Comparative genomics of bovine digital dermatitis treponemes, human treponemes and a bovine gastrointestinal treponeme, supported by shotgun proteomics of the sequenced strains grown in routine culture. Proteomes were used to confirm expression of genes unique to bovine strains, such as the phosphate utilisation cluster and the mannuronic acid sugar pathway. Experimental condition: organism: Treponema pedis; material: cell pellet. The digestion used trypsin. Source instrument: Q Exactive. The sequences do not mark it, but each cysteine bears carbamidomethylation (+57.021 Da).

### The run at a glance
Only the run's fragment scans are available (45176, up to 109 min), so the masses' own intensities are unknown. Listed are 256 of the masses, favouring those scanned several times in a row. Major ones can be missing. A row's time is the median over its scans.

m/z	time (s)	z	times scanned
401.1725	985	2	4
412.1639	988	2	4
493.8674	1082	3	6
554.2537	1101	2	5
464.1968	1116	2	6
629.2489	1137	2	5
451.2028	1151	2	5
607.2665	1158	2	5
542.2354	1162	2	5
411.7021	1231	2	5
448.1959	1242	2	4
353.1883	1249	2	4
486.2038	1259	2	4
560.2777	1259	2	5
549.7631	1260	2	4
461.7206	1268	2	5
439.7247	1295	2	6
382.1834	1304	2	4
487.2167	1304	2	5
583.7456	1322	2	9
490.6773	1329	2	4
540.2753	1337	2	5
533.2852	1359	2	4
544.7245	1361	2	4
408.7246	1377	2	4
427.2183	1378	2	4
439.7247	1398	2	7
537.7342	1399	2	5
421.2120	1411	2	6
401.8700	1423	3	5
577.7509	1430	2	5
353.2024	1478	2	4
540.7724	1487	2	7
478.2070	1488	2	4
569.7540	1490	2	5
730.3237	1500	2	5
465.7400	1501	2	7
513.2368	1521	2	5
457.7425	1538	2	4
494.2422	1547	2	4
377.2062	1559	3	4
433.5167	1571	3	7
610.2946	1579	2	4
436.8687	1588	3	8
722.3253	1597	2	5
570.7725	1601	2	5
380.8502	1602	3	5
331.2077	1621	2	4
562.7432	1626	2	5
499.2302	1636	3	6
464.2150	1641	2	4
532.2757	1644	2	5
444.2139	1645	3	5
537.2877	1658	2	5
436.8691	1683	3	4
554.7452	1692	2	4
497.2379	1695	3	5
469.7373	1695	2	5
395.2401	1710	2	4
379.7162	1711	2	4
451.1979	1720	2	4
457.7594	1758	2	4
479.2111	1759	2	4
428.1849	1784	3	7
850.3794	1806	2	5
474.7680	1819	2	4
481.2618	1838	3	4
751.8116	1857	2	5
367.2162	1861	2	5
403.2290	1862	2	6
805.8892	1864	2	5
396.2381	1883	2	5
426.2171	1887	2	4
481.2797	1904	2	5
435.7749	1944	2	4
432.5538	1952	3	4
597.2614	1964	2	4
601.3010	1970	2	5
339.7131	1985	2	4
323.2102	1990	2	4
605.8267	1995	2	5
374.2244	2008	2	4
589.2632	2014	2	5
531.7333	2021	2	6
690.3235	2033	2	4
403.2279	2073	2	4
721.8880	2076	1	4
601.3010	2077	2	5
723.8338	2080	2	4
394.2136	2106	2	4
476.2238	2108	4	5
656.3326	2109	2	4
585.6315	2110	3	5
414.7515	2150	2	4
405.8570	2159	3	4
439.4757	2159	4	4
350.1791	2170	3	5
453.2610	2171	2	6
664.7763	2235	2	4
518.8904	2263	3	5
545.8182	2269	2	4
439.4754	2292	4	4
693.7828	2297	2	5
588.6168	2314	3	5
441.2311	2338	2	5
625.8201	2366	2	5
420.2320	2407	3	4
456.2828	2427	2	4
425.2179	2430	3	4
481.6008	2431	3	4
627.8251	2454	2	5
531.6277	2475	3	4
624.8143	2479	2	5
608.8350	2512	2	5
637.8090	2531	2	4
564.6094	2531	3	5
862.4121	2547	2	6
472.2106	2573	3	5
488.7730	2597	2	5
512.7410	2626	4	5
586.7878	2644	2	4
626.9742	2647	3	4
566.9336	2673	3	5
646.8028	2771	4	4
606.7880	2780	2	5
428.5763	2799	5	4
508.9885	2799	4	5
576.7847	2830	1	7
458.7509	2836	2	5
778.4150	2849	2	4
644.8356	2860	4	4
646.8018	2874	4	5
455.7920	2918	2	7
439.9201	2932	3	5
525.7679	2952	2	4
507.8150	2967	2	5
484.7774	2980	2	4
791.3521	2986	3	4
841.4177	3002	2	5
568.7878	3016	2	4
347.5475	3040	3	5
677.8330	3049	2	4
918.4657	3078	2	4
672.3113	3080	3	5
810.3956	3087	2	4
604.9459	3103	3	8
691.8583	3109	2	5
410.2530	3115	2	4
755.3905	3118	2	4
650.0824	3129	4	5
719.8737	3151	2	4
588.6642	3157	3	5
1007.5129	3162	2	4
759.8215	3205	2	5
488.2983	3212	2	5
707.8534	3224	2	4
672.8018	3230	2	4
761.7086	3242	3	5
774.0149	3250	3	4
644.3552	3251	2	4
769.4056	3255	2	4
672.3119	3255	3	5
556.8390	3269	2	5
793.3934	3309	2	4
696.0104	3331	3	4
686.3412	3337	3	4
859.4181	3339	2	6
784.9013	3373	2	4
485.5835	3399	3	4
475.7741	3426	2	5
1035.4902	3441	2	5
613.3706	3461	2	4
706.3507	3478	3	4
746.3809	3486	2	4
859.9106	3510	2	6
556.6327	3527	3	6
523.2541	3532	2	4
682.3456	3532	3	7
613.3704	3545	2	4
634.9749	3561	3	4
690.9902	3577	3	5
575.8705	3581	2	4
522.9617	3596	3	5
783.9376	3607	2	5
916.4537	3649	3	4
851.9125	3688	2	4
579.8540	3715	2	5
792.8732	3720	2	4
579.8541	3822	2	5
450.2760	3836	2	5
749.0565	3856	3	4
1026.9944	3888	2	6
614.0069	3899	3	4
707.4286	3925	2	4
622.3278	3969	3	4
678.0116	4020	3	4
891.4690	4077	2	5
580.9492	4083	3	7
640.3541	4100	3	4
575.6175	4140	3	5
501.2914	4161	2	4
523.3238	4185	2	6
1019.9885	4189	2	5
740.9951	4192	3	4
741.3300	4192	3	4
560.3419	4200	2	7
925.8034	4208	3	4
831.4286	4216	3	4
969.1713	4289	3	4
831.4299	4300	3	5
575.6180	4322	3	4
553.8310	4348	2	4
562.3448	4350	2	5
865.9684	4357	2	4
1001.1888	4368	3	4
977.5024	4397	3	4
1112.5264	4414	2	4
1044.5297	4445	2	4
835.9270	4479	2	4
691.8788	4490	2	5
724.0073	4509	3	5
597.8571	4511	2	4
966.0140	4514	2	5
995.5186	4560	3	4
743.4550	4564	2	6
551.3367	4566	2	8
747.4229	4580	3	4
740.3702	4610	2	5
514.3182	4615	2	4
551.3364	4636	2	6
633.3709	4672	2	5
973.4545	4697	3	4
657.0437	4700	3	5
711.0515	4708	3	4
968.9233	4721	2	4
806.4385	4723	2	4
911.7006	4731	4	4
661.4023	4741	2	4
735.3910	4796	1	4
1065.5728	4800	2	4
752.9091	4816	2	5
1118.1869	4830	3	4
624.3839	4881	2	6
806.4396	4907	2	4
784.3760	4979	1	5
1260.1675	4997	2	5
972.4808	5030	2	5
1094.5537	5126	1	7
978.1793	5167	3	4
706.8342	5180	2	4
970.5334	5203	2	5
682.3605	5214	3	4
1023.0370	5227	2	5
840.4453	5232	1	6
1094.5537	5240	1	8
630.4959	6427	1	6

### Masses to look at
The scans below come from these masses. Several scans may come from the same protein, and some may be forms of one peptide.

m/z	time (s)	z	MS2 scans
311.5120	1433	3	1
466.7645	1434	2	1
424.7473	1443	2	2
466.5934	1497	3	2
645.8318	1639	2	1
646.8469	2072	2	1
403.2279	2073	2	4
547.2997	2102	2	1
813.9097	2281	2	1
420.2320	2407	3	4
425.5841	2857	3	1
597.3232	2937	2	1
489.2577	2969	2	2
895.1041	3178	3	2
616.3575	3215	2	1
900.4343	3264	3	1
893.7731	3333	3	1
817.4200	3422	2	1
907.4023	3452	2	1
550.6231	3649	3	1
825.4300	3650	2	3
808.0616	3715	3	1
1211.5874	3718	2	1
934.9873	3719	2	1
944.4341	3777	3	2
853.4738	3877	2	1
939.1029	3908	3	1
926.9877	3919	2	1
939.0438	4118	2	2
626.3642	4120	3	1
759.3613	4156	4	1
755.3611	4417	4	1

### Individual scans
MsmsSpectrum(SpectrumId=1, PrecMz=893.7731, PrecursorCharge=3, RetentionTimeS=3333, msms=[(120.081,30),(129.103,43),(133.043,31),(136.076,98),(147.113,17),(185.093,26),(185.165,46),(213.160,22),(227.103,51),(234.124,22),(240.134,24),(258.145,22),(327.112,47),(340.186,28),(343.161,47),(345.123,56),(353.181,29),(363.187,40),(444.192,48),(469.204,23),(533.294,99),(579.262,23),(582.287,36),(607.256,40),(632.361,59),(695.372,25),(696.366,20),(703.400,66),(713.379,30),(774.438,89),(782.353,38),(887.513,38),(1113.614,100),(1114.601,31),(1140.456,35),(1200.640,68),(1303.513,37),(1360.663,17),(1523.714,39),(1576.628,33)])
Possible peptides:
1) EKNDIIPSCVYCSPEIAAVGLSEK	99%
Protein: Dihydrolipoyl dehydrogenase (lpdA, S5ZZX2, Treponema pedis)
Fragment annotation: 129.10 y1-H2O, 133.04 Imm-C(cam), 136.08 Imm-Y, 147.11 y1, 185.09 internal PS, 227.10 internal PE, 240.13 b2-H2O, 258.15 b2, 327.11 internal PSC-H2O, 340.19 internal PEI, 343.16 internal NDI, 345.12 internal PSC, 363.19 y3, 444.19 internal PSCV, 469.20 b4-H2O, 533.29 y5, 582.29 b5-H2O, 607.26 internal PSCVY, 632.36 y6, 695.37 b6-H2O, 696.37 b6-NH3, 703.40 y7, 713.38 b6, 774.44 y8, 887.51 y9, 1113.61 y11, 1200.64 y12, 1360.66 y13, 1523.71 y14

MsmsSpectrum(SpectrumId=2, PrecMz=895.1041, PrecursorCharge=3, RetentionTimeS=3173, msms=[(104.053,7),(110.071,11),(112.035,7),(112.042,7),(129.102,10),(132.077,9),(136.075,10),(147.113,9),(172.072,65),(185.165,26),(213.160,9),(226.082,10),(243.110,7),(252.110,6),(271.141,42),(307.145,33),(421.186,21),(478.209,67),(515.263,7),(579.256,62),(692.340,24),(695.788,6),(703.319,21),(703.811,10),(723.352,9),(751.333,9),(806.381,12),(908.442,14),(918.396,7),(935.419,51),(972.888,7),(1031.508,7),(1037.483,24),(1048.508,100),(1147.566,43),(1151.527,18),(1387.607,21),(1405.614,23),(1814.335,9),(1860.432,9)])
Possible peptides:
1) GNVMLAHNAENQGSLVIENLTGNCK	99%
Protein: Dihydrolipoyl dehydrogenase (lpdA, S5ZZX2, Treponema pedis)
Fragment annotation: 104.05 Imm-M, 110.07 Imm-H, 129.10 y1-H2O, 147.11 y1, 172.07 b2, 185.17 internal LV-CO, 213.16 internal LV, 243.11 internal NQ, 252.11 internal HN, 271.14 b3, 307.15 y2, 421.19 y3, 478.21 y4, 515.26 b5, 579.26 y5, 692.34 y6, 703.32 b14-H2O²⁺, 703.81 b14-NH3²⁺, 806.38 y7, 908.44 b9, 918.40 y8-NH3, 935.42 y8, 1037.48 b10, 1048.51 y9, 1147.57 y10, 1151.53 b11, 1405.61 b14-H2O

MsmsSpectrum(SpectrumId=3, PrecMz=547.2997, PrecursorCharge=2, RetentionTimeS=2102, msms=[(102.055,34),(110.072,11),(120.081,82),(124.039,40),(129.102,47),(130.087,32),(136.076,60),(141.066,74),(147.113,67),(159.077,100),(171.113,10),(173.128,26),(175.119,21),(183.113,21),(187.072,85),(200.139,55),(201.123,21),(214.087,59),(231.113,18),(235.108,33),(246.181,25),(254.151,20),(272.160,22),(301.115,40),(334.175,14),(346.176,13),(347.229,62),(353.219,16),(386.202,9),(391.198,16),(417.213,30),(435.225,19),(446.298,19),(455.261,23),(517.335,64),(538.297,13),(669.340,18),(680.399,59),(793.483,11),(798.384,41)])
Possible peptides:
1) GENLYAVTVK	99%
Protein: Chemotaxis protein CheA (cheA, S5ZLZ8, Treponema pedis)
Fragment annotation: 102.06 Imm-E, 129.10 y1-H2O, 130.09 y1-NH3, 136.08 Imm-Y, 147.11 y1, 159.08 a2, 171.11 internal AV, 173.13 internal VT-CO, 183.11 internal VT-H2O, 187.07 b2, 201.12 internal VT, 235.11 internal YA, 246.18 y2, 254.15 internal AVT-H2O, 272.16 internal AVT, 301.12 b3, 334.18 internal YAV, 347.23 y3, 391.20 internal NLY, 435.23 internal YAVT, 446.30 y4, 517.34 y5, 538.30 parent-H2O²⁺, 680.40 y6, 793.48 y7

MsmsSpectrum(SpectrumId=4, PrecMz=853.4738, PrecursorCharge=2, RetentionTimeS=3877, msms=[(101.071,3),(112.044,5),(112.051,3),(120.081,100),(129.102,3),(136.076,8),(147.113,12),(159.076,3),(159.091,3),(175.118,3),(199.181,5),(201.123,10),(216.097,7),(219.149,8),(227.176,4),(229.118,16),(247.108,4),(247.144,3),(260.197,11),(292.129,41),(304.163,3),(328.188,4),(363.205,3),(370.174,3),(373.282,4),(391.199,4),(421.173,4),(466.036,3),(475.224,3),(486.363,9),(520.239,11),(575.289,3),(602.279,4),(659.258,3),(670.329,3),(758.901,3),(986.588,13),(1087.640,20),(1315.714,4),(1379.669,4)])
Possible peptides:
1) SGFVEVTGQTVDILLK	99%
Protein: Chemotaxis protein CheA (cheA, S5ZLZ8, Treponema pedis)
Fragment annotation: 101.07 Imm-Q, 120.08 Imm-F, 129.10 y1-H2O, 147.11 y1, 159.08 internal TG, 199.18 internal IL-CO, 201.12 internal VT, 219.15 internal FV-CO, 227.18 internal IL, 229.12 internal VE, 247.14 internal FV, 260.20 y2, 292.13 b3, 304.16 internal GFV, 328.19 internal VEV, 363.21 a4, 373.28 y3, 391.20 b4, 486.36 y4, 520.24 b5, 986.59 y9, 1087.64 y10

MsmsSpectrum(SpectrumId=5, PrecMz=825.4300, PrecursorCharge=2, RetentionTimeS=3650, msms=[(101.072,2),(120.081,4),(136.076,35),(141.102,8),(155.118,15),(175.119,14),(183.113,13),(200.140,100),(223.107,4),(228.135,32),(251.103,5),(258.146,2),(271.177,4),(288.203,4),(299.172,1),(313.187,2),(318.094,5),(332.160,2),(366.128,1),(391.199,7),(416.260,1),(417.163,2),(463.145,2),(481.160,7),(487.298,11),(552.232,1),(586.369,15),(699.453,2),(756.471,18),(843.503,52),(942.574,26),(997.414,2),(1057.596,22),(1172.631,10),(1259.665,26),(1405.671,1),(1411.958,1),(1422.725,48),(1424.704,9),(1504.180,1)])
Possible peptides:
1) NIYSDDVSGIVAQLR	99%
Protein: Chemotaxis protein CheA (cheA, S5ZLZ8, Treponema pedis)
Fragment annotation: 101.07 Imm-Q, 136.08 Imm-Y, 175.12 y1, 200.14 a2, 223.11 internal YS-CO, 228.14 b2, 251.10 internal YS, 258.15 internal SGI, 271.18 y2-NH3, 288.20 y2, 299.17 internal VAQ, 313.19 internal AQL, 318.09 internal SDD, 366.13 internal YSD, 391.20 b3, 416.26 y3, 417.16 internal SDDV, 481.16 internal YSDD, 487.30 y4, 586.37 y5, 699.45 y6, 756.47 y7, 843.50 y8, 942.57 y9, 1057.60 y10, 1172.63 y11, 1259.67 y12, 1422.73 y13

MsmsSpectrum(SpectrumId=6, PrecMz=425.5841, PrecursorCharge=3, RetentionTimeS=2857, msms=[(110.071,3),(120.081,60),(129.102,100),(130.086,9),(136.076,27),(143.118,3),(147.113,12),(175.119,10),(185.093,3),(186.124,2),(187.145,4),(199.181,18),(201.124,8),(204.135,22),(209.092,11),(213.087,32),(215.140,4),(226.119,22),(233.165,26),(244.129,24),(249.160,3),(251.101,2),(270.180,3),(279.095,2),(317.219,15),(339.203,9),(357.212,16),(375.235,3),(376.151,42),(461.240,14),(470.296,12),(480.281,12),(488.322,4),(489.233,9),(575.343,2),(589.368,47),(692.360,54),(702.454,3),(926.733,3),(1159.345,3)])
Possible peptides:
1) LLDKIPDYLGK	99%
Protein: Chemotaxis protein CheA (cheA, S5ZLZ8, Treponema pedis)
Fragment annotation: 129.10 y1-H2O, 130.09 y1-NH3, 136.08 Imm-Y, 147.11 y1, 186.12 y2-H2O, 199.18 a2, 204.14 y2, 317.22 y3, 357.21 internal LDK, 376.15 internal PDY, 470.30 b4, 480.28 y4, 489.23 internal IPDY, 692.36 y6

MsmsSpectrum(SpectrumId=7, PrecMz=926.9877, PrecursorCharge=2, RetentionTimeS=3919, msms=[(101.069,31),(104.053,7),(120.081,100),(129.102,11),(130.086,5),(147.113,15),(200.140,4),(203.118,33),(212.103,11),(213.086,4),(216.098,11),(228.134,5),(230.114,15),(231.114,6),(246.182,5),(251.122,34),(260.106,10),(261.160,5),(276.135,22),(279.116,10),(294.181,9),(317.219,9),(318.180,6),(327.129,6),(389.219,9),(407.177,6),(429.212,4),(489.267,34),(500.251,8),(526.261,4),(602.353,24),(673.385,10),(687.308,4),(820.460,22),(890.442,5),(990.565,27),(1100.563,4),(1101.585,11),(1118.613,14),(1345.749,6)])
Possible peptides:
1) FMQTNIQGIFAIGDAVK	99%
Protein: Dihydrolipoyl dehydrogenase (lpdA, S5ZZX2, Treponema pedis)
Fragment annotation: 104.05 Imm-M, 120.08 Imm-F, 129.10 y1-H2O, 130.09 y1-NH3, 147.11 y1, 200.14 internal NI-CO, 212.10 internal QT-H2O, 216.10 internal TN, 228.13 internal NI, 230.11 internal QT, 246.18 y2, 251.12 a2, 260.11 internal MQ, 261.16 internal IF, 279.12 b2, 317.22 y3, 318.18 internal GIF, 389.22 internal GIFA, 407.18 b3, 489.27 y5, 602.35 y6, 673.39 y7, 820.46 y8, 990.57 y10, 1101.59 y11-NH3, 1118.61 y11, 1345.75 y13

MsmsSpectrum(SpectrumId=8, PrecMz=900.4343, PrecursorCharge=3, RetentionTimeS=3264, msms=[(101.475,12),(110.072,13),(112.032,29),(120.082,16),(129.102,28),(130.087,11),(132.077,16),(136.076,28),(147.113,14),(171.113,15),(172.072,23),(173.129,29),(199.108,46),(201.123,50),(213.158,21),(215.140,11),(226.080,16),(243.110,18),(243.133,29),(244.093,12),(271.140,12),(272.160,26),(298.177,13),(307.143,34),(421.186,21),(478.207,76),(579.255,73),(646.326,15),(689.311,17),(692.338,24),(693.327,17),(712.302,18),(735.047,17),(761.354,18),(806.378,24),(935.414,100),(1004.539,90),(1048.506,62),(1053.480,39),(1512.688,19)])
Compared with scan 2, the neutral mass is about 15.99 Da heavier. Recurring here: that scan's y2, y3, y4, y5, y6, y7, y8 and y9. Shifted by that mass: scan 2's b10 to 1053.48.
Possible peptides:
1) GNVM(+15.99)LAHNAENQGSLVIENLTGNCK	99%
Protein: Dihydrolipoyl dehydrogenase (lpdA, S5ZZX2, Treponema pedis)
Fragment annotation: 110.07 Imm-H, 129.10 y1-H2O, 130.09 y1-NH3, 147.11 y1, 172.07 b2, 173.13 internal SL-CO, 201.12 internal SL, 213.16 internal LV, 215.14 internal LT, 226.08 internal EN-H2O, 243.11 internal NQ, 243.13 internal IE, 244.09 internal EN, 271.14 b3, 272.16 internal LTG, 307.14 y2, 421.19 y3, 478.21 y4, 579.26 y5, 692.34 y6, 806.38 y7, 935.41 y8, 1048.51 y9, 1053.48 b10

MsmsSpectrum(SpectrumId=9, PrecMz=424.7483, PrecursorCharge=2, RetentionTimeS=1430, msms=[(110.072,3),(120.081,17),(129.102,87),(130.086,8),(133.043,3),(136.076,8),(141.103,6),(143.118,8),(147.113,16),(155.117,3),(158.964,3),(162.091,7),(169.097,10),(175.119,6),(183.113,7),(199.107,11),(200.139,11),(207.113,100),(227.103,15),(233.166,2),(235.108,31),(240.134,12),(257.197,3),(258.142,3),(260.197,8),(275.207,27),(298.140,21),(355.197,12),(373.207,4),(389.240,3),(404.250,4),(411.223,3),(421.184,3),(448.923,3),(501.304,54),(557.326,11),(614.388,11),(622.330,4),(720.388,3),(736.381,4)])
Possible peptides:
1) SFIPEKK	90%
Protein: Chemotaxis protein CheA (cheA, S5ZLZ8, Treponema pedis)
Fragment annotation: 120.08 Imm-F, 129.10 y1-H2O, 130.09 y1-NH3, 147.11 y1, 199.11 internal PE-CO, 207.11 a2, 227.10 internal PE, 235.11 b2, 240.13 internal EK-H2O, 257.20 y2-H2O, 258.14 internal EK, 275.21 y2, 355.20 internal PEK, 404.25 y3, 501.30 y4, 614.39 y5

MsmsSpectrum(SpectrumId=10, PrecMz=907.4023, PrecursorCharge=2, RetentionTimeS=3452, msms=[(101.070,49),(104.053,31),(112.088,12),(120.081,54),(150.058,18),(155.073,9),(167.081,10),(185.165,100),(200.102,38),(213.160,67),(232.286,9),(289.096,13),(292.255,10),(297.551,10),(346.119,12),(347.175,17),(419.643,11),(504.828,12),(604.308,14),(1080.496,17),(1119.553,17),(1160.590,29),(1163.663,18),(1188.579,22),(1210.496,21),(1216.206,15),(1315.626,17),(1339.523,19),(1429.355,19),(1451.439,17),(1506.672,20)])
Possible peptides:
1) VLFDEEDRLAGCQMM	85%
Protein: Dihydrolipoyl dehydrogenase (lpdA, S5ZZX2, Treponema pedis)
Fragment annotation: 101.07 Imm-Q, 104.05 Imm-M, 112.09 Imm-R-NH3, 120.08 Imm-F, 150.06 y1, 185.17 a2, 213.16 b2, 289.10 internal CQ, 346.12 internal GCQ, 604.31 b5, 1160.59 a10, 1188.58 b10, 1210.50 y10, 1339.52 y11

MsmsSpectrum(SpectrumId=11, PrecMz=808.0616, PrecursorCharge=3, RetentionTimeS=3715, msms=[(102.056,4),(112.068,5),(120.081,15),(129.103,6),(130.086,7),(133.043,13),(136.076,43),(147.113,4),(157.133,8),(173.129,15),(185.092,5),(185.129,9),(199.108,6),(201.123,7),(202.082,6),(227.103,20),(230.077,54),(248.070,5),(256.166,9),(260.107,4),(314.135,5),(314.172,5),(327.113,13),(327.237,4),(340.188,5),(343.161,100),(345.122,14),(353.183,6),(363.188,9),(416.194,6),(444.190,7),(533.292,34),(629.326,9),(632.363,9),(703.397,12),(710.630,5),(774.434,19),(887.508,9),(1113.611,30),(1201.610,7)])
Compared with scan 1, this peptide measures about 257.13 Da lighter. The peaks in common include scan 1's y1, y3, y5, y6, y7, y8 and y11.
Possible peptides:
1) NDIIPSCVYCSPEIAAVGLSEK	90%
Protein: Dihydrolipoyl dehydrogenase (lpdA, S5ZZX2, Treponema pedis)
Fragment annotation: 102.06 Imm-E, 129.10 y1-H2O, 130.09 y1-NH3, 133.04 Imm-C(cam), 136.08 Imm-Y, 147.11 y1, 157.13 internal IA-CO, 173.13 internal LS-CO, 185.09 internal PS, 185.13 internal IA, 199.11 internal PE-CO, 201.12 internal LS, 202.08 a2, 227.10 internal PE, 230.08 b2, 248.07 internal SC, 256.17 internal IAA, 260.11 internal CV, 314.14 internal SPE, 314.17 internal EIA, 327.11 internal PSC-H2O, 340.19 internal PEI, 343.16 b3, 345.12 internal PSC, 363.19 y3, 444.19 internal PSCV, 533.29 y5, 632.36 y6, 703.40 y7, 774.43 y8, 1113.61 y11

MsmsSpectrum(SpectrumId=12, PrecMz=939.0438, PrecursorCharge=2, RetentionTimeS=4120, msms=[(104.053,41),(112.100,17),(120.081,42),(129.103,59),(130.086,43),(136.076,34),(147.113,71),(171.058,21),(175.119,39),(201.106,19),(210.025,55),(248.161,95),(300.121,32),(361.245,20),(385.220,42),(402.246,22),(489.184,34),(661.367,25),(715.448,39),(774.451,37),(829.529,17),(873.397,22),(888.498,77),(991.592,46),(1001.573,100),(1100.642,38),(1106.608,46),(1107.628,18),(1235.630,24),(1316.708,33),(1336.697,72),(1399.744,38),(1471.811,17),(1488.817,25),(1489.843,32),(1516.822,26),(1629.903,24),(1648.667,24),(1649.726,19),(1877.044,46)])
Possible peptides:
1) RIDYLLNLVSETVITK	99%
Protein: Chemotaxis protein CheA (cheA, S5ZLZ8, Treponema pedis)
Fragment annotation: 129.10 y1-H2O, 130.09 y1-NH3, 136.08 Imm-Y, 147.11 y1, 248.16 y2, 361.25 y3, 385.22 b3, 661.37 b5, 774.45 b6, 888.50 b7, 1001.57 b8, 1100.64 b9, 1316.71 b11, 1399.74 b12-H2O, 1516.82 b13, 1629.90 b14

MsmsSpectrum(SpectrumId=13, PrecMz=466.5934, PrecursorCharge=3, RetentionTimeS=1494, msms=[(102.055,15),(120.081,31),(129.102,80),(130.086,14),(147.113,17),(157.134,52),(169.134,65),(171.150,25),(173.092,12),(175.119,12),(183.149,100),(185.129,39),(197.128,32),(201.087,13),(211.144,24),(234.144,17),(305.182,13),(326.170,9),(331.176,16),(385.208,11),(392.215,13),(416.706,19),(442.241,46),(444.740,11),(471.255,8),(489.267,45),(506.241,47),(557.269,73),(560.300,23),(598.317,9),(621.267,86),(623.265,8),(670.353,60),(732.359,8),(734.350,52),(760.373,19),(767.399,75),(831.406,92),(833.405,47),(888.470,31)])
Possible peptides:
1) LAEPVKEAAPSASK	99%
Protein: Chemotaxis protein CheA (cheA, S5ZLZ8, Treponema pedis)
Fragment annotation: 102.06 Imm-E, 129.10 y1-H2O, 130.09 y1-NH3, 147.11 y1, 157.13 a2, 185.13 b2, 234.14 y2, 305.18 y3, 326.17 internal EPV, 392.22 y4, 444.74 y9²⁺, 471.26 y5-H2O, 489.27 y5, 560.30 y6, 598.32 y12-H2O²⁺, 760.37 y8, 888.47 y9
Probable co-eluting peptide: VPLDSPM(+15.99)R, charge 2, m/z 465.74; its peaks: 175.12 y1, 197.13 b2, 506.24 y4, 621.27 y5, 734.35 y6, 831.41 y7

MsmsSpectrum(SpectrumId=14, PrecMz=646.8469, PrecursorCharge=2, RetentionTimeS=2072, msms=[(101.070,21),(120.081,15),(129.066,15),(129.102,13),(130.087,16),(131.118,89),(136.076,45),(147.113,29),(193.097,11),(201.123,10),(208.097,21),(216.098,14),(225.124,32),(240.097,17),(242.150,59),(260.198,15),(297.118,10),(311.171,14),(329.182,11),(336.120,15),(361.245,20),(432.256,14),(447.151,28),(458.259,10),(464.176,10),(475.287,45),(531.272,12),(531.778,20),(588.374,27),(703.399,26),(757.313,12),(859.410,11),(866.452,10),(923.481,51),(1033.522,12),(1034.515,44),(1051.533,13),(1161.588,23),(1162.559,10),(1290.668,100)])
Possible peptides:
1) IQQGYDINTIK	99%
Protein: Chemotaxis protein CheA (cheA, S5ZLZ8, Treponema pedis)
Fragment annotation: 101.07 Imm-Q, 129.10 y1-H2O, 130.09 y1-NH3, 136.08 Imm-Y, 147.11 y1, 216.10 internal NT, 225.12 b2-NH3, 242.15 b2, 260.20 y2, 311.17 internal INT-H2O, 329.18 internal INT, 336.12 internal GYD, 361.25 y3, 458.26 y4-NH3, 464.18 internal QGYD, 475.29 y4, 588.37 y5, 703.40 y6, 866.45 y7, 923.48 y8, 1033.52 y9-H2O, 1034.52 y9-NH3, 1051.53 y9, 1161.59 y10-H2O, 1162.56 y10-NH3

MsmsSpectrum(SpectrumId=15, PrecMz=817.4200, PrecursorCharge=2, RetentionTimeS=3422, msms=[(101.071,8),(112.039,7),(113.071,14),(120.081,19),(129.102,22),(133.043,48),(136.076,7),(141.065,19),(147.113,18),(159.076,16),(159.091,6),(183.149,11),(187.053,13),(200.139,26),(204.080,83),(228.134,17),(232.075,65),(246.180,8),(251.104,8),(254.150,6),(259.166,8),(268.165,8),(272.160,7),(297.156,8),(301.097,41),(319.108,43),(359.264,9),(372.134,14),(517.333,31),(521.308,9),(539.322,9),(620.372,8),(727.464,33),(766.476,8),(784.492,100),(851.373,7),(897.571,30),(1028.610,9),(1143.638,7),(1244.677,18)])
Possible peptides:
1) CASATDMIGPIGTLVK	99%
Protein: Dihydrolipoyl dehydrogenase (lpdA, S5ZZX2, Treponema pedis)
Fragment annotation: 129.10 y1-H2O, 133.04 a1, 141.07 internal AS-H2O, 147.11 y1, 159.08 internal AS, 204.08 a2, 232.08 b2, 246.18 y2, 254.15 internal IGT-H2O, 268.17 internal IGP, 272.16 internal IGT, 301.10 b3-H2O, 319.11 b3, 359.26 y3, 372.13 b4-H2O, 517.33 y5, 727.46 y7, 766.48 y8-H2O, 784.49 y8, 897.57 y9, 1028.61 y10, 1143.64 y11, 1244.68 y12

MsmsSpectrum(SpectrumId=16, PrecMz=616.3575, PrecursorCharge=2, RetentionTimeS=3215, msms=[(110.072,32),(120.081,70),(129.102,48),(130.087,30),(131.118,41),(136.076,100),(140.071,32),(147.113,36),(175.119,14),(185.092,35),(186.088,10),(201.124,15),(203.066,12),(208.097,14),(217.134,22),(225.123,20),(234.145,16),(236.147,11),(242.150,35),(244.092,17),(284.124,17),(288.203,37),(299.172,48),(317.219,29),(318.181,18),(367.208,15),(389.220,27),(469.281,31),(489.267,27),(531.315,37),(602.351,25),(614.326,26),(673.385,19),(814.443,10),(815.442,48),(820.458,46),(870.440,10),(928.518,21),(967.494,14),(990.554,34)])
Compared with scan 7, this peptide measures about 621.26 Da lighter. Recurring here: scan 7's y1, y3, y5, y6, y7, y8 and y10.
Possible peptides:
1) IQGIFAIGDAVK	99%
Protein: Dihydrolipoyl dehydrogenase (lpdA, S5ZZX2, Treponema pedis)
Fragment annotation: 120.08 Imm-F, 129.10 y1-H2O, 130.09 y1-NH3, 147.11 y1, 225.12 b2-NH3, 242.15 b2, 244.09 internal GDA, 299.17 b3, 317.22 y3, 318.18 internal GIF, 389.22 internal GIFA, 489.27 y5, 602.35 y6, 673.39 y7, 820.46 y8, 990.55 y10

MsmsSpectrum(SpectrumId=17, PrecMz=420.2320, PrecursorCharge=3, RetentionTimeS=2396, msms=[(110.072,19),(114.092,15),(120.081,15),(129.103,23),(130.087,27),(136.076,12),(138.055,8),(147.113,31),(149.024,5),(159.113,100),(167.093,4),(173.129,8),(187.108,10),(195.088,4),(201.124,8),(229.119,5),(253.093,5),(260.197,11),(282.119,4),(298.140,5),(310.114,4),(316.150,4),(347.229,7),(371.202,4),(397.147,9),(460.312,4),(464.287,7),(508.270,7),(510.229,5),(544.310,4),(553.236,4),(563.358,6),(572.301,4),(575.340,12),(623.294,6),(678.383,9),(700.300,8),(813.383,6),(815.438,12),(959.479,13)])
Possible peptides:
1) SVLSGHDVGFIK	99%
Protein: Dihydrolipoyl dehydrogenase (lpdA, S5ZZX2, Treponema pedis)
Fragment annotation: 110.07 Imm-H, 120.08 Imm-F, 129.10 y1-H2O, 130.09 y1-NH3, 147.11 y1, 159.11 a2, 167.09 internal GH-CO, 173.13 internal LS-CO, 187.11 b2, 195.09 internal GH, 201.12 internal LS, 253.09 internal HD, 260.20 y2, 282.12 internal SGH, 310.11 internal GHD, 397.15 internal SGHD, 464.29 y4, 563.36 y5, 678.38 y6, 815.44 y7
Probable co-eluting peptide: KIADGSLDLSIK, charge 3, m/z 420.58; its peaks: 347.23 y3, 460.31 y4, 572.30 b6, 575.34 y5

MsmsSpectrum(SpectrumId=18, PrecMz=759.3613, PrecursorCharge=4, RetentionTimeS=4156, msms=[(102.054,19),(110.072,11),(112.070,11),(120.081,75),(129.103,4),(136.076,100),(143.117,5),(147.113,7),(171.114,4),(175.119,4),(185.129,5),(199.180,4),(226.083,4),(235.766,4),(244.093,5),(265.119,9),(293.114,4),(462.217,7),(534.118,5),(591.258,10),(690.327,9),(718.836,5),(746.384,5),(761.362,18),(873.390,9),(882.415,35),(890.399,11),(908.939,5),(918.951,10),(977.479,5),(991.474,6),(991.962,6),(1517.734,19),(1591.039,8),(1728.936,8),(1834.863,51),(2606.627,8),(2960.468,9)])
Possible peptides:
1) ENILHSM(+15.99)YPHPTVVEAFYEAVEDAEK	90%
Protein: Dihydrolipoyl dehydrogenase (lpdA, S5ZZX2, Treponema pedis)
Fragment annotation: 102.05 a1, 110.07 Imm-H, 120.08 Imm-F, 129.10 y1-H2O, 136.08 Imm-Y, 143.12 internal AV-CO, 147.11 y1, 171.11 internal AV, 226.08 b2-H2O, 244.09 b2, 265.12 internal YE-CO, 293.11 internal YE, 462.22 y4, 591.26 y5, 690.33 y6, 718.84 b12²⁺, 761.36 y7, 873.39 y8-NH3, 882.42 b15²⁺, 890.40 y8, 908.94 b16-H2O²⁺, 991.47 b17²⁺, 1517.73 b13-H2O, 1834.86 b16

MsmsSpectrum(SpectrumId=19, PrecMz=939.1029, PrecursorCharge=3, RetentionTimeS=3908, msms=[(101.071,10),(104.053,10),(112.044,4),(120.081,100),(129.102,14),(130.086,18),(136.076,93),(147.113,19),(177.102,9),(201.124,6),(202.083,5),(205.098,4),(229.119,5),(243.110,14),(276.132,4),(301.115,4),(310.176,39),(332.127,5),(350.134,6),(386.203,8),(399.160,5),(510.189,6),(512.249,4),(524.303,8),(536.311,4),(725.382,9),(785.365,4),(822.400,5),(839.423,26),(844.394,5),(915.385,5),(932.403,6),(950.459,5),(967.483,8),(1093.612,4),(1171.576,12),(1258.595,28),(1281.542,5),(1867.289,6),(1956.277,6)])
Possible peptides:
1) ASLNQSAMEFSDLYSGFQNSNTIYK	90%
Protein: Chemotaxis protein CheA (cheA, S5ZLZ8, Treponema pedis)
Fragment annotation: 101.07 Imm-Q, 104.05 Imm-M, 120.08 Imm-F, 129.10 y1-H2O, 130.09 y1-NH3, 136.08 Imm-Y, 147.11 y1, 177.10 internal GF-CO, 201.12 internal SL, 202.08 internal NS, 205.10 internal GF, 229.12 internal DL, 243.11 internal NQ, 276.13 internal FQ, 310.18 y2, 332.13 internal AME, 350.13 internal FSD, 386.20 b4, 524.30 y4, 725.38 y6, 785.37 b8-H2O, 822.40 y7-NH3, 839.42 y7, 915.39 b9-NH3, 932.40 b9, 950.46 y8-NH3, 967.48 y8, 1171.58 y10, 1258.60 y11, 1281.54 b12

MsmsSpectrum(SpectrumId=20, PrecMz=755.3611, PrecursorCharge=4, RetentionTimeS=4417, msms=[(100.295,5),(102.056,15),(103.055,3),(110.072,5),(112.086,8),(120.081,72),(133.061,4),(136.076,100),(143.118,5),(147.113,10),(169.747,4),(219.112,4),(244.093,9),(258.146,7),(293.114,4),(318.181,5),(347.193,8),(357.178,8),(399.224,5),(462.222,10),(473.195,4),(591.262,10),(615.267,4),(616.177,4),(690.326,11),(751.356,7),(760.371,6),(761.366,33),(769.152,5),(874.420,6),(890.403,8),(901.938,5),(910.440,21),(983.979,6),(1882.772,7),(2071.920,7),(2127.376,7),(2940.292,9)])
Compared with scan 18, the neutral mass is about 16.00 Da lighter. Recurring here: that scan's b2, y1, y4, y5, y6, y7 and y8. Shifted by that mass, divided by the ion's charge: that scan's b15²⁺ to 874.42.
Possible peptides:
1) ENILHSMYPHPTVVEAFYEAVEDAEK	90%
Protein: Dihydrolipoyl dehydrogenase (lpdA, S5ZZX2, Treponema pedis)
Fragment annotation: 102.06 a1, 110.07 Imm-H, 120.08 Imm-F, 136.08 Imm-Y, 147.11 y1, 219.11 internal AF, 244.09 b2, 258.15 y2-H2O, 293.11 internal YE, 347.19 y3, 357.18 b3, 399.22 internal VVEA, 462.22 y4, 591.26 y5, 690.33 y6, 751.36 b13-H2O²⁺, 760.37 b13²⁺, 761.37 y7, 874.42 b15²⁺, 890.40 y8

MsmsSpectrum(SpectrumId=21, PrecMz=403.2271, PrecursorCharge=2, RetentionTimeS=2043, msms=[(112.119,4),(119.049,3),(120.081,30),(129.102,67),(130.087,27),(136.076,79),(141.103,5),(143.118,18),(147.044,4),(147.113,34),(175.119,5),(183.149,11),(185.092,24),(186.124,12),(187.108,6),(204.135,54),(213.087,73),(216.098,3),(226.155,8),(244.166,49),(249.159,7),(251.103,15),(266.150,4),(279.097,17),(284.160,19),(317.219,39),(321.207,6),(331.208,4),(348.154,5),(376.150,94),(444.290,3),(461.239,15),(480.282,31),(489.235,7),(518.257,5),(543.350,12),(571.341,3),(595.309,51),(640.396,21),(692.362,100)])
Compared with scan 6, this peptide measures about 469.29 Da lighter. Shared peaks include that scan's y1, y2, y3, y4 and y6.
Possible peptides:
1) IPDYLGK	99%
Protein: Chemotaxis protein CheA (cheA, S5ZLZ8, Treponema pedis)
Fragment annotation: 129.10 y1-H2O, 130.09 y1-NH3, 136.08 Imm-Y, 147.11 y1, 183.15 a2, 185.09 internal PD-CO, 186.12 y2-H2O, 187.11 y2-NH3, 204.14 y2, 213.09 internal PD, 251.10 internal DY-CO, 279.10 internal DY, 317.22 y3, 376.15 internal PDY, 461.24 a4, 480.28 y4, 489.24 b4, 595.31 y5, 692.36 y6

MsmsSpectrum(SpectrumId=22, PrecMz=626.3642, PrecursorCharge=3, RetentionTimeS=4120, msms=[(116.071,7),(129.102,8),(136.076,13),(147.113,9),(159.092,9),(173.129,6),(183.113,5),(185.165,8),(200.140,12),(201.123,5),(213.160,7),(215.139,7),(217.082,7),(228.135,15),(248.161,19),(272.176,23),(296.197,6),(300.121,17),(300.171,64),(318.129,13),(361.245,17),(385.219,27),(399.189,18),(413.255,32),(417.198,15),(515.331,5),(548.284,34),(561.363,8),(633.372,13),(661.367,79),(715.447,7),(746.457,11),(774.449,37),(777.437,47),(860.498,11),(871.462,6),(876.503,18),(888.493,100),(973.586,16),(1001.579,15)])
The same neutral mass as scan 12, at another charge and at about the same time. Shared peaks include scan 12's b3, b5, b6, b7, b8, y1, y2 and y3.
Possible peptides:
1) RIDYLLNLVSETVITK	99%
Protein: Chemotaxis protein CheA (cheA, S5ZLZ8, Treponema pedis)
Fragment annotation: 116.07 y2-NH3²⁺, 129.10 y1-H2O, 136.08 Imm-Y, 147.11 y1, 173.13 internal TV-CO, 183.11 internal TV-H2O, 185.17 internal LV-CO, 200.14 internal LN-CO, 201.12 internal TV, 213.16 internal LV, 215.14 internal IT, 217.08 internal SE, 228.14 internal LN, 248.16 y2, 272.18 y5-H2O²⁺, 300.12 internal SET-H2O, 318.13 internal SET, 361.25 y3, 385.22 b3, 417.20 internal VSET, 548.28 b4, 561.36 y5, 633.37 a5, 661.37 b5, 746.46 a6, 774.45 b6, 777.44 y7, 860.50 a7, 871.46 b7-NH3, 876.50 y8, 888.49 b7, 973.59 a8, 1001.58 b8

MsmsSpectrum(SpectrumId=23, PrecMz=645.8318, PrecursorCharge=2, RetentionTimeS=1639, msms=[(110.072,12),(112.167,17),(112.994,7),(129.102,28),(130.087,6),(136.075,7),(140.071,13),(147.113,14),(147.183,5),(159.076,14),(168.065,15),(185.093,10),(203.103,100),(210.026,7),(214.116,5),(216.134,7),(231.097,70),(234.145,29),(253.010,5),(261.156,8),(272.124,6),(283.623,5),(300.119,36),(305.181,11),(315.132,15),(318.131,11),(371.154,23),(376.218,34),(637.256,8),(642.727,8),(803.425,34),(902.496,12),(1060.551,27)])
Possible peptides:
1) TESAVNAEIAASK	99%
Protein: Chemotaxis protein CheA (cheA, S5ZLZ8, Treponema pedis)
Fragment annotation: 129.10 y1-H2O, 130.09 y1-NH3, 147.11 y1, 159.08 internal SA, 203.10 a2, 216.13 y2-H2O, 231.10 b2, 234.15 y2, 300.12 b3-H2O, 305.18 y3, 315.13 internal NAE, 318.13 b3, 371.15 b4-H2O, 376.22 y4, 803.43 y8, 902.50 y9, 1060.55 y11

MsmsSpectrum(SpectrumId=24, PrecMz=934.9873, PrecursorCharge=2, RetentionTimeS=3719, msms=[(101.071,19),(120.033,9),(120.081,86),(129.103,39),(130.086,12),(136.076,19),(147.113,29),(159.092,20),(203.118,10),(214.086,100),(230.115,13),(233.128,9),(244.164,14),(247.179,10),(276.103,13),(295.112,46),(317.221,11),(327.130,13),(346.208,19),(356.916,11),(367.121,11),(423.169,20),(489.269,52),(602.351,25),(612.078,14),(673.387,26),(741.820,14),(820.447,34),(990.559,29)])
Against scan 7, the neutral mass is about 16.00 Da heavier. Recurring here: scan 7's y1, y3, y5, y6, y7, y8 and y10. Shifted by that mass: that scan's b2 to 295.11, b3 to 423.17.
Possible peptides:
1) FM(+15.99)QTNIQGIFAIGDAVK	99%
Protein: Dihydrolipoyl dehydrogenase (lpdA, S5ZZX2, Treponema pedis)
Fragment annotation: 101.07 Imm-Q, 120.08 Imm-F, 129.10 y1-H2O, 130.09 y1-NH3, 147.11 y1, 230.12 internal QT, 276.10 internal M(+15.99)Q, 295.11 b2, 317.22 y3, 423.17 b3, 489.27 y5, 602.35 y6, 673.39 y7, 820.45 y8, 990.56 y10

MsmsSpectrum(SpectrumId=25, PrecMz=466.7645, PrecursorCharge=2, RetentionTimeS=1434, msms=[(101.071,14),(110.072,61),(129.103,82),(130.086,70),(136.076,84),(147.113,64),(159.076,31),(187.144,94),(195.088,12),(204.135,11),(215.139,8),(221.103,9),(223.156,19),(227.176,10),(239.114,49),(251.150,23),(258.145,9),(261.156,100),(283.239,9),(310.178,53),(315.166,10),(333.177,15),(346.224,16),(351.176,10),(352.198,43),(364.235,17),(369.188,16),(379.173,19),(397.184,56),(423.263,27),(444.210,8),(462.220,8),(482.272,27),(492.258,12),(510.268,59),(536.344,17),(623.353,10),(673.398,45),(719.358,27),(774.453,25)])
Possible peptides:
1) SATHIIYK	99%
Protein: Dihydrolipoyl dehydrogenase (lpdA, S5ZZX2, Treponema pedis)
Fragment annotation: 110.07 Imm-H, 129.10 y1-H2O, 130.09 y1-NH3, 136.08 Imm-Y, 147.11 y1, 159.08 b2, 221.10 internal TH-H2O, 223.16 internal HI-CO, 227.18 internal II, 239.11 internal TH, 251.15 internal HI, 310.18 y2, 352.20 internal THI, 364.24 internal HII, 369.19 a4, 379.17 b4-H2O, 397.18 b4, 423.26 y3, 482.27 a5, 492.26 b5-H2O, 510.27 b5, 536.34 y4, 623.35 b6, 673.40 y5, 774.45 y6

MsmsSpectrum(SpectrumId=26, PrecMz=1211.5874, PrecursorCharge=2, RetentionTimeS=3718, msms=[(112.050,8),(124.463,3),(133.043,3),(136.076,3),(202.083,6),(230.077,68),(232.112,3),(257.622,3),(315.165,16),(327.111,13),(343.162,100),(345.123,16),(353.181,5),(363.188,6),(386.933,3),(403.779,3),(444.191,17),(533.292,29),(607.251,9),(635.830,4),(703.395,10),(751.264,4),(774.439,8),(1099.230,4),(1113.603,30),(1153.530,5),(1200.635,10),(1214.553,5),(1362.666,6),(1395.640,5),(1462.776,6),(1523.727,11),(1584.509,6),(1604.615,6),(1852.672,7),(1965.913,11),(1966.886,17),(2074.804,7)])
Same neutral mass as scan 11, at another charge and at about the same time. Recurring here: scan 11's b2, b3, y3, y5, y7, y8 and y11.
Possible peptides:
1) NDIIPSCVYCSPEIAAVGLSEK	90%
Protein: Dihydrolipoyl dehydrogenase (lpdA, S5ZZX2, Treponema pedis)
Fragment annotation: 133.04 Imm-C(cam), 136.08 Imm-Y, 202.08 a2, 230.08 b2, 315.17 a3, 327.11 internal PSC-H2O, 343.16 b3, 345.12 internal PSC, 363.19 y3, 444.19 internal PSCV, 533.29 y5, 607.25 internal PSCVY, 703.40 y7, 774.44 y8, 1113.60 y11, 1200.64 y12, 1523.73 y14, 1966.89 y18

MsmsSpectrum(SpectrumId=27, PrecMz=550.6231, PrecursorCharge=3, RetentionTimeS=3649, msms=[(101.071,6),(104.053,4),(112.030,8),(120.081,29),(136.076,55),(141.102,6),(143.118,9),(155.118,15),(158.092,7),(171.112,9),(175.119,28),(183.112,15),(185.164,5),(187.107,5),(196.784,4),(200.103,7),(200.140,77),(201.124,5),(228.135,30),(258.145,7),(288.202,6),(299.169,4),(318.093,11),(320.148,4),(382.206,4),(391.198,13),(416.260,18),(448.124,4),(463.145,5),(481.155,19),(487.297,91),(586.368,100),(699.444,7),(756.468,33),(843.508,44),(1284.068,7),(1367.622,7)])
Same neutral mass as scan 5, at another charge and at about the same time. The peaks in common include that scan's y1, y2, y3, y4, y5, y6, y7 and y8.
Possible peptides:
1) NIYSDDVSGIVAQLR	99%
Protein: Chemotaxis protein CheA (cheA, S5ZLZ8, Treponema pedis)
Fragment annotation: 101.07 Imm-Q, 136.08 Imm-Y, 143.12 internal GI-CO, 158.09 y1-NH3, 171.11 internal GI, 175.12 y1, 187.11 internal VS, 200.10 internal AQ, 200.14 a2, 228.14 b2, 258.15 internal SGI, 288.20 y2, 299.17 internal VAQ, 318.09 internal SDD, 391.20 b3, 416.26 y3, 481.16 internal YSDD, 487.30 y4, 586.37 y5, 699.44 y6, 756.47 y7, 843.51 y8

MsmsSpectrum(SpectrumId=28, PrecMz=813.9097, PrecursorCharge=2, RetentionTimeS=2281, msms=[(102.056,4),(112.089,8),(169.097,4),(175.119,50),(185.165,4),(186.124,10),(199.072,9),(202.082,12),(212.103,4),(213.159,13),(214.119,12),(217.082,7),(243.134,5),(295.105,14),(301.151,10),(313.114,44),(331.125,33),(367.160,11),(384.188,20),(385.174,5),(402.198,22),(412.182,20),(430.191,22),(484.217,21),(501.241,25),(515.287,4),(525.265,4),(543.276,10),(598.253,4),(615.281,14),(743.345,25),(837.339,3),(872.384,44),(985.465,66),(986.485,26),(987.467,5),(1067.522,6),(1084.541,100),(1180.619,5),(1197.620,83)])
Possible peptides:
1) ESNVLVIEQNPNDR	99%
Protein: Chemotaxis protein CheA (cheA, S5ZLZ8, Treponema pedis)
Fragment annotation: 102.06 a1, 175.12 y1, 185.17 internal VL-CO, 186.12 internal NV-CO, 199.07 b2-H2O, 202.08 internal SN, 212.10 internal NP, 213.16 internal VL, 214.12 internal NV, 217.08 b2, 243.13 internal IE, 301.15 internal SNV, 313.11 b3-H2O, 331.13 b3, 402.20 a4, 412.18 b4-H2O, 430.19 b4, 484.22 y4-NH3, 501.24 y4, 525.27 b5-H2O, 543.28 b5, 598.25 y5-NH3, 615.28 y5, 743.35 y6, 872.38 y7, 985.47 y8, 1084.54 y9, 1197.62 y10

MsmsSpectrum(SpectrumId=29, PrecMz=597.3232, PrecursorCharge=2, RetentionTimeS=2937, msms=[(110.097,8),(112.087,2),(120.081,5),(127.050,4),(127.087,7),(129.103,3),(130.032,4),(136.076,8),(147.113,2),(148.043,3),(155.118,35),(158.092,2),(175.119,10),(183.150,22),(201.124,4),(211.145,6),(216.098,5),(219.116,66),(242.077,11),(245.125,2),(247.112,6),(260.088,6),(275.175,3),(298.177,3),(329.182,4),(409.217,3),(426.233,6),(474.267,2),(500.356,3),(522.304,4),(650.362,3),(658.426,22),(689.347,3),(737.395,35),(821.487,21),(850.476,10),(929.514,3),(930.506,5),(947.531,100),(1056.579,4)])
Possible peptides:
1) M(+15.99)VPISQIFSR	99%
Protein: Chemotaxis protein CheA (cheA, S5ZLZ8, Treponema pedis)
Fragment annotation: 112.09 Imm-R-NH3, 120.08 Imm-F, 158.09 y1-NH3, 175.12 y1, 183.15 internal PI-CO, 201.12 internal IS, 211.15 internal PI, 216.10 internal SQ, 219.12 a2, 245.13 y2-NH3, 247.11 b2, 298.18 internal PIS, 329.18 internal ISQ, 409.22 y3, 426.23 internal PISQ, 474.27 y8²⁺, 522.30 y4, 650.36 y5, 737.40 y6, 850.48 y7, 929.51 y8-H2O, 930.51 y8-NH3, 947.53 y8

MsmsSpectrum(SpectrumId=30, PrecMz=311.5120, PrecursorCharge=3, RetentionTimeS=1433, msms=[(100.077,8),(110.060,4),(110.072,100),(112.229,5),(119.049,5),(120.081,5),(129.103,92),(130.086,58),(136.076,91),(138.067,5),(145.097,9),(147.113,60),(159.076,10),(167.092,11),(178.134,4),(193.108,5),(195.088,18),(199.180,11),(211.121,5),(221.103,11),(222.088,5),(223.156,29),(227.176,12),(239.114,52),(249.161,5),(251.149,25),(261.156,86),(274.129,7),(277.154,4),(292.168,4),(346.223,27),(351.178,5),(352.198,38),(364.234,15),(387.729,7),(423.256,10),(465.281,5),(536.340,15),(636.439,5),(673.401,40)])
The same neutral mass as scan 25, at another charge and at about the same time. Recurring here: that scan's b2, y1, y3, y4 and y5.
Possible peptides:
1) SATHIIYK	98%
Protein: Dihydrolipoyl dehydrogenase (lpdA, S5ZZX2, Treponema pedis)
Fragment annotation: 110.07 Imm-H, 129.10 y1-H2O, 130.09 y1-NH3, 136.08 Imm-Y, 147.11 y1, 159.08 b2, 199.18 internal II-CO, 211.12 internal TH-CO, 221.10 internal TH-H2O, 223.16 internal HI-CO, 227.18 internal II, 239.11 internal TH, 249.16 internal IY-CO, 251.15 internal HI, 277.15 internal IY, 352.20 internal THI, 364.23 internal HII, 387.73 y6²⁺, 423.26 y3, 465.28 internal THII, 536.34 y4, 673.40 y5

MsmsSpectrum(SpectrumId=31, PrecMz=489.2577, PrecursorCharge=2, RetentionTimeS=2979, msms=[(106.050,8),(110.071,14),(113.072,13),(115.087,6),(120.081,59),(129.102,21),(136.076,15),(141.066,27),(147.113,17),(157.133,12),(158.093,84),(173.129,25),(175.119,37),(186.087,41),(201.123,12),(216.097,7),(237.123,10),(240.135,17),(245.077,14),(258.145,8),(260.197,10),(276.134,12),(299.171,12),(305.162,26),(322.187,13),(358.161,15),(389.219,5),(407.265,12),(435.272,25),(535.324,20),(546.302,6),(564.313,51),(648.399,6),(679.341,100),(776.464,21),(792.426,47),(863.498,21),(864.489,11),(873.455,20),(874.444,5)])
Possible peptides:
1) NAIDEIFR	99%
Protein: Chemotaxis protein CheA (cheA, S5ZLZ8, Treponema pedis)
Fragment annotation: 120.08 Imm-F, 158.09 a2, 175.12 y1, 186.09 b2, 245.08 internal DE, 299.17 b3, 305.16 y2-NH3, 322.19 y2, 358.16 internal IDE, 435.27 y3, 546.30 y4-H2O, 564.31 y4, 679.34 y5, 792.43 y6
Probable co-eluting peptide: LSGAIGAFLK, charge 2, m/z 488.80; its peaks: 147.11 y1, 201.12 b2, 258.15 b3, 260.20 y2, 407.27 y3, 535.32 y5, 776.46 y8, 863.50 y9

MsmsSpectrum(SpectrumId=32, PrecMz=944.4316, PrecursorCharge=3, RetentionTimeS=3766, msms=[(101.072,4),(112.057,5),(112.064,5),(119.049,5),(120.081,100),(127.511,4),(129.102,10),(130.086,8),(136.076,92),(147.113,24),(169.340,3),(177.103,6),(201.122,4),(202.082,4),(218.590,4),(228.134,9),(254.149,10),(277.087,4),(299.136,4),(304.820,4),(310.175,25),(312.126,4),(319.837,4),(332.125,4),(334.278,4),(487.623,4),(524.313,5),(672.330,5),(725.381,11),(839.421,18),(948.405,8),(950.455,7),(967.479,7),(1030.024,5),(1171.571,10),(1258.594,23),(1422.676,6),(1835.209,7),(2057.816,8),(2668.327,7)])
Against scan 19, this peptide measures about 15.99 Da heavier. Shared peaks include that scan's y1, y2, y4, y6, y7, y8, y10 and y11. Shifted by that mass: scan 19's b9 to 948.41.
Possible peptides:
1) ASLNQSAM(+15.99)EFSDLYSGFQNSNTIYK	90%
Protein: Chemotaxis protein CheA (cheA, S5ZLZ8, Treponema pedis)
Fragment annotation: 101.07 Imm-Q, 120.08 Imm-F, 129.10 y1-H2O, 130.09 y1-NH3, 136.08 Imm-Y, 147.11 y1, 201.12 internal SL, 202.08 internal NS, 228.13 internal LN, 254.15 b3-H2O, 310.18 y2, 524.31 y4, 672.33 b7, 725.38 y6, 839.42 y7, 948.41 b9, 950.46 y8-NH3, 967.48 y8, 1171.57 y10, 1258.59 y11

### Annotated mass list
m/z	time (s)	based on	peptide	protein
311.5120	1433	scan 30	SATHIIYK	lpdA
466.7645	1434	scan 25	SATHIIYK	lpdA
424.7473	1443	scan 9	SFIPEKK	cheA
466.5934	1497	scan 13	LAEPVKEAAPSASK	cheA
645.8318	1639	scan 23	TESAVNAEIAASK	cheA
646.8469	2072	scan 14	IQQGYDINTIK	cheA
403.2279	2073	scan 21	IPDYLGK	cheA
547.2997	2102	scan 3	GENLYAVTVK	cheA
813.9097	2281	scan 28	ESNVLVIEQNPNDR	cheA
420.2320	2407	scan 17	SVLSGHDVGFIK	lpdA
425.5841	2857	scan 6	LLDKIPDYLGK	cheA
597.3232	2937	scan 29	M(+15.99)VPISQIFSR	cheA
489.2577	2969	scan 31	NAIDEIFR	cheA
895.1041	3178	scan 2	GNVMLAHNAENQGSLVIENLTGNCK	lpdA
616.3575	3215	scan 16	IQGIFAIGDAVK	lpdA
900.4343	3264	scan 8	GNVM(+15.99)LAHNAENQGSLVIENLTGNCK	lpdA
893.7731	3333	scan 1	EKNDIIPSCVYCSPEIAAVGLSEK	lpdA
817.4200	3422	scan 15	CASATDMIGPIGTLVK	lpdA
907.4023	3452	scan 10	VLFDEEDRLAGCQMM	lpdA
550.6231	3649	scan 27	NIYSDDVSGIVAQLR	cheA
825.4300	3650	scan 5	NIYSDDVSGIVAQLR	cheA
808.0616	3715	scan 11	NDIIPSCVYCSPEIAAVGLSEK	lpdA
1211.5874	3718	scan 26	NDIIPSCVYCSPEIAAVGLSEK	lpdA
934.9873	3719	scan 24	FM(+15.99)QTNIQGIFAIGDAVK	lpdA
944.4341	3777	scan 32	ASLNQSAM(+15.99)EFSDLYSGFQNSNTIYK	cheA
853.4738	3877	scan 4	SGFVEVTGQTVDILLK	cheA
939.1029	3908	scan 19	ASLNQSAMEFSDLYSGFQNSNTIYK	cheA
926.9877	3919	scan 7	FMQTNIQGIFAIGDAVK	lpdA
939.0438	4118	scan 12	RIDYLLNLVSETVITK	cheA
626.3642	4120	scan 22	RIDYLLNLVSETVITK	cheA
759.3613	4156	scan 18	ENILHSM(+15.99)YPHPTVVEAFYEAVEDAEK	lpdA
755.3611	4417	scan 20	ENILHSMYPHPTVVEAFYEAVEDAEK	lpdA

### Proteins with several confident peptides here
- Scans 1, 2, 7, 8, 10, 11, 15, 16, 17, 18, 20, 24, 25, 26 and 30: 10 peptides of Dihydrolipoyl dehydrogenase (lpdA, S5ZZX2, Treponema pedis). These scans cover residues 283-324, 326-349, 371-413 and 419-452 of its 453 residues.
- Scans 3, 4, 5, 6, 9, 12, 13, 14, 19, 21, 22, 23, 27, 28, 29, 31 and 32: 14 peptides of Chemotaxis protein CheA (cheA, S5ZLZ8, Treponema pedis). These scans cover residues 28-49, 82-97, 113-134, 185-194, 290-316, 353-393, 399-420 and 471-480 of its 806 residues.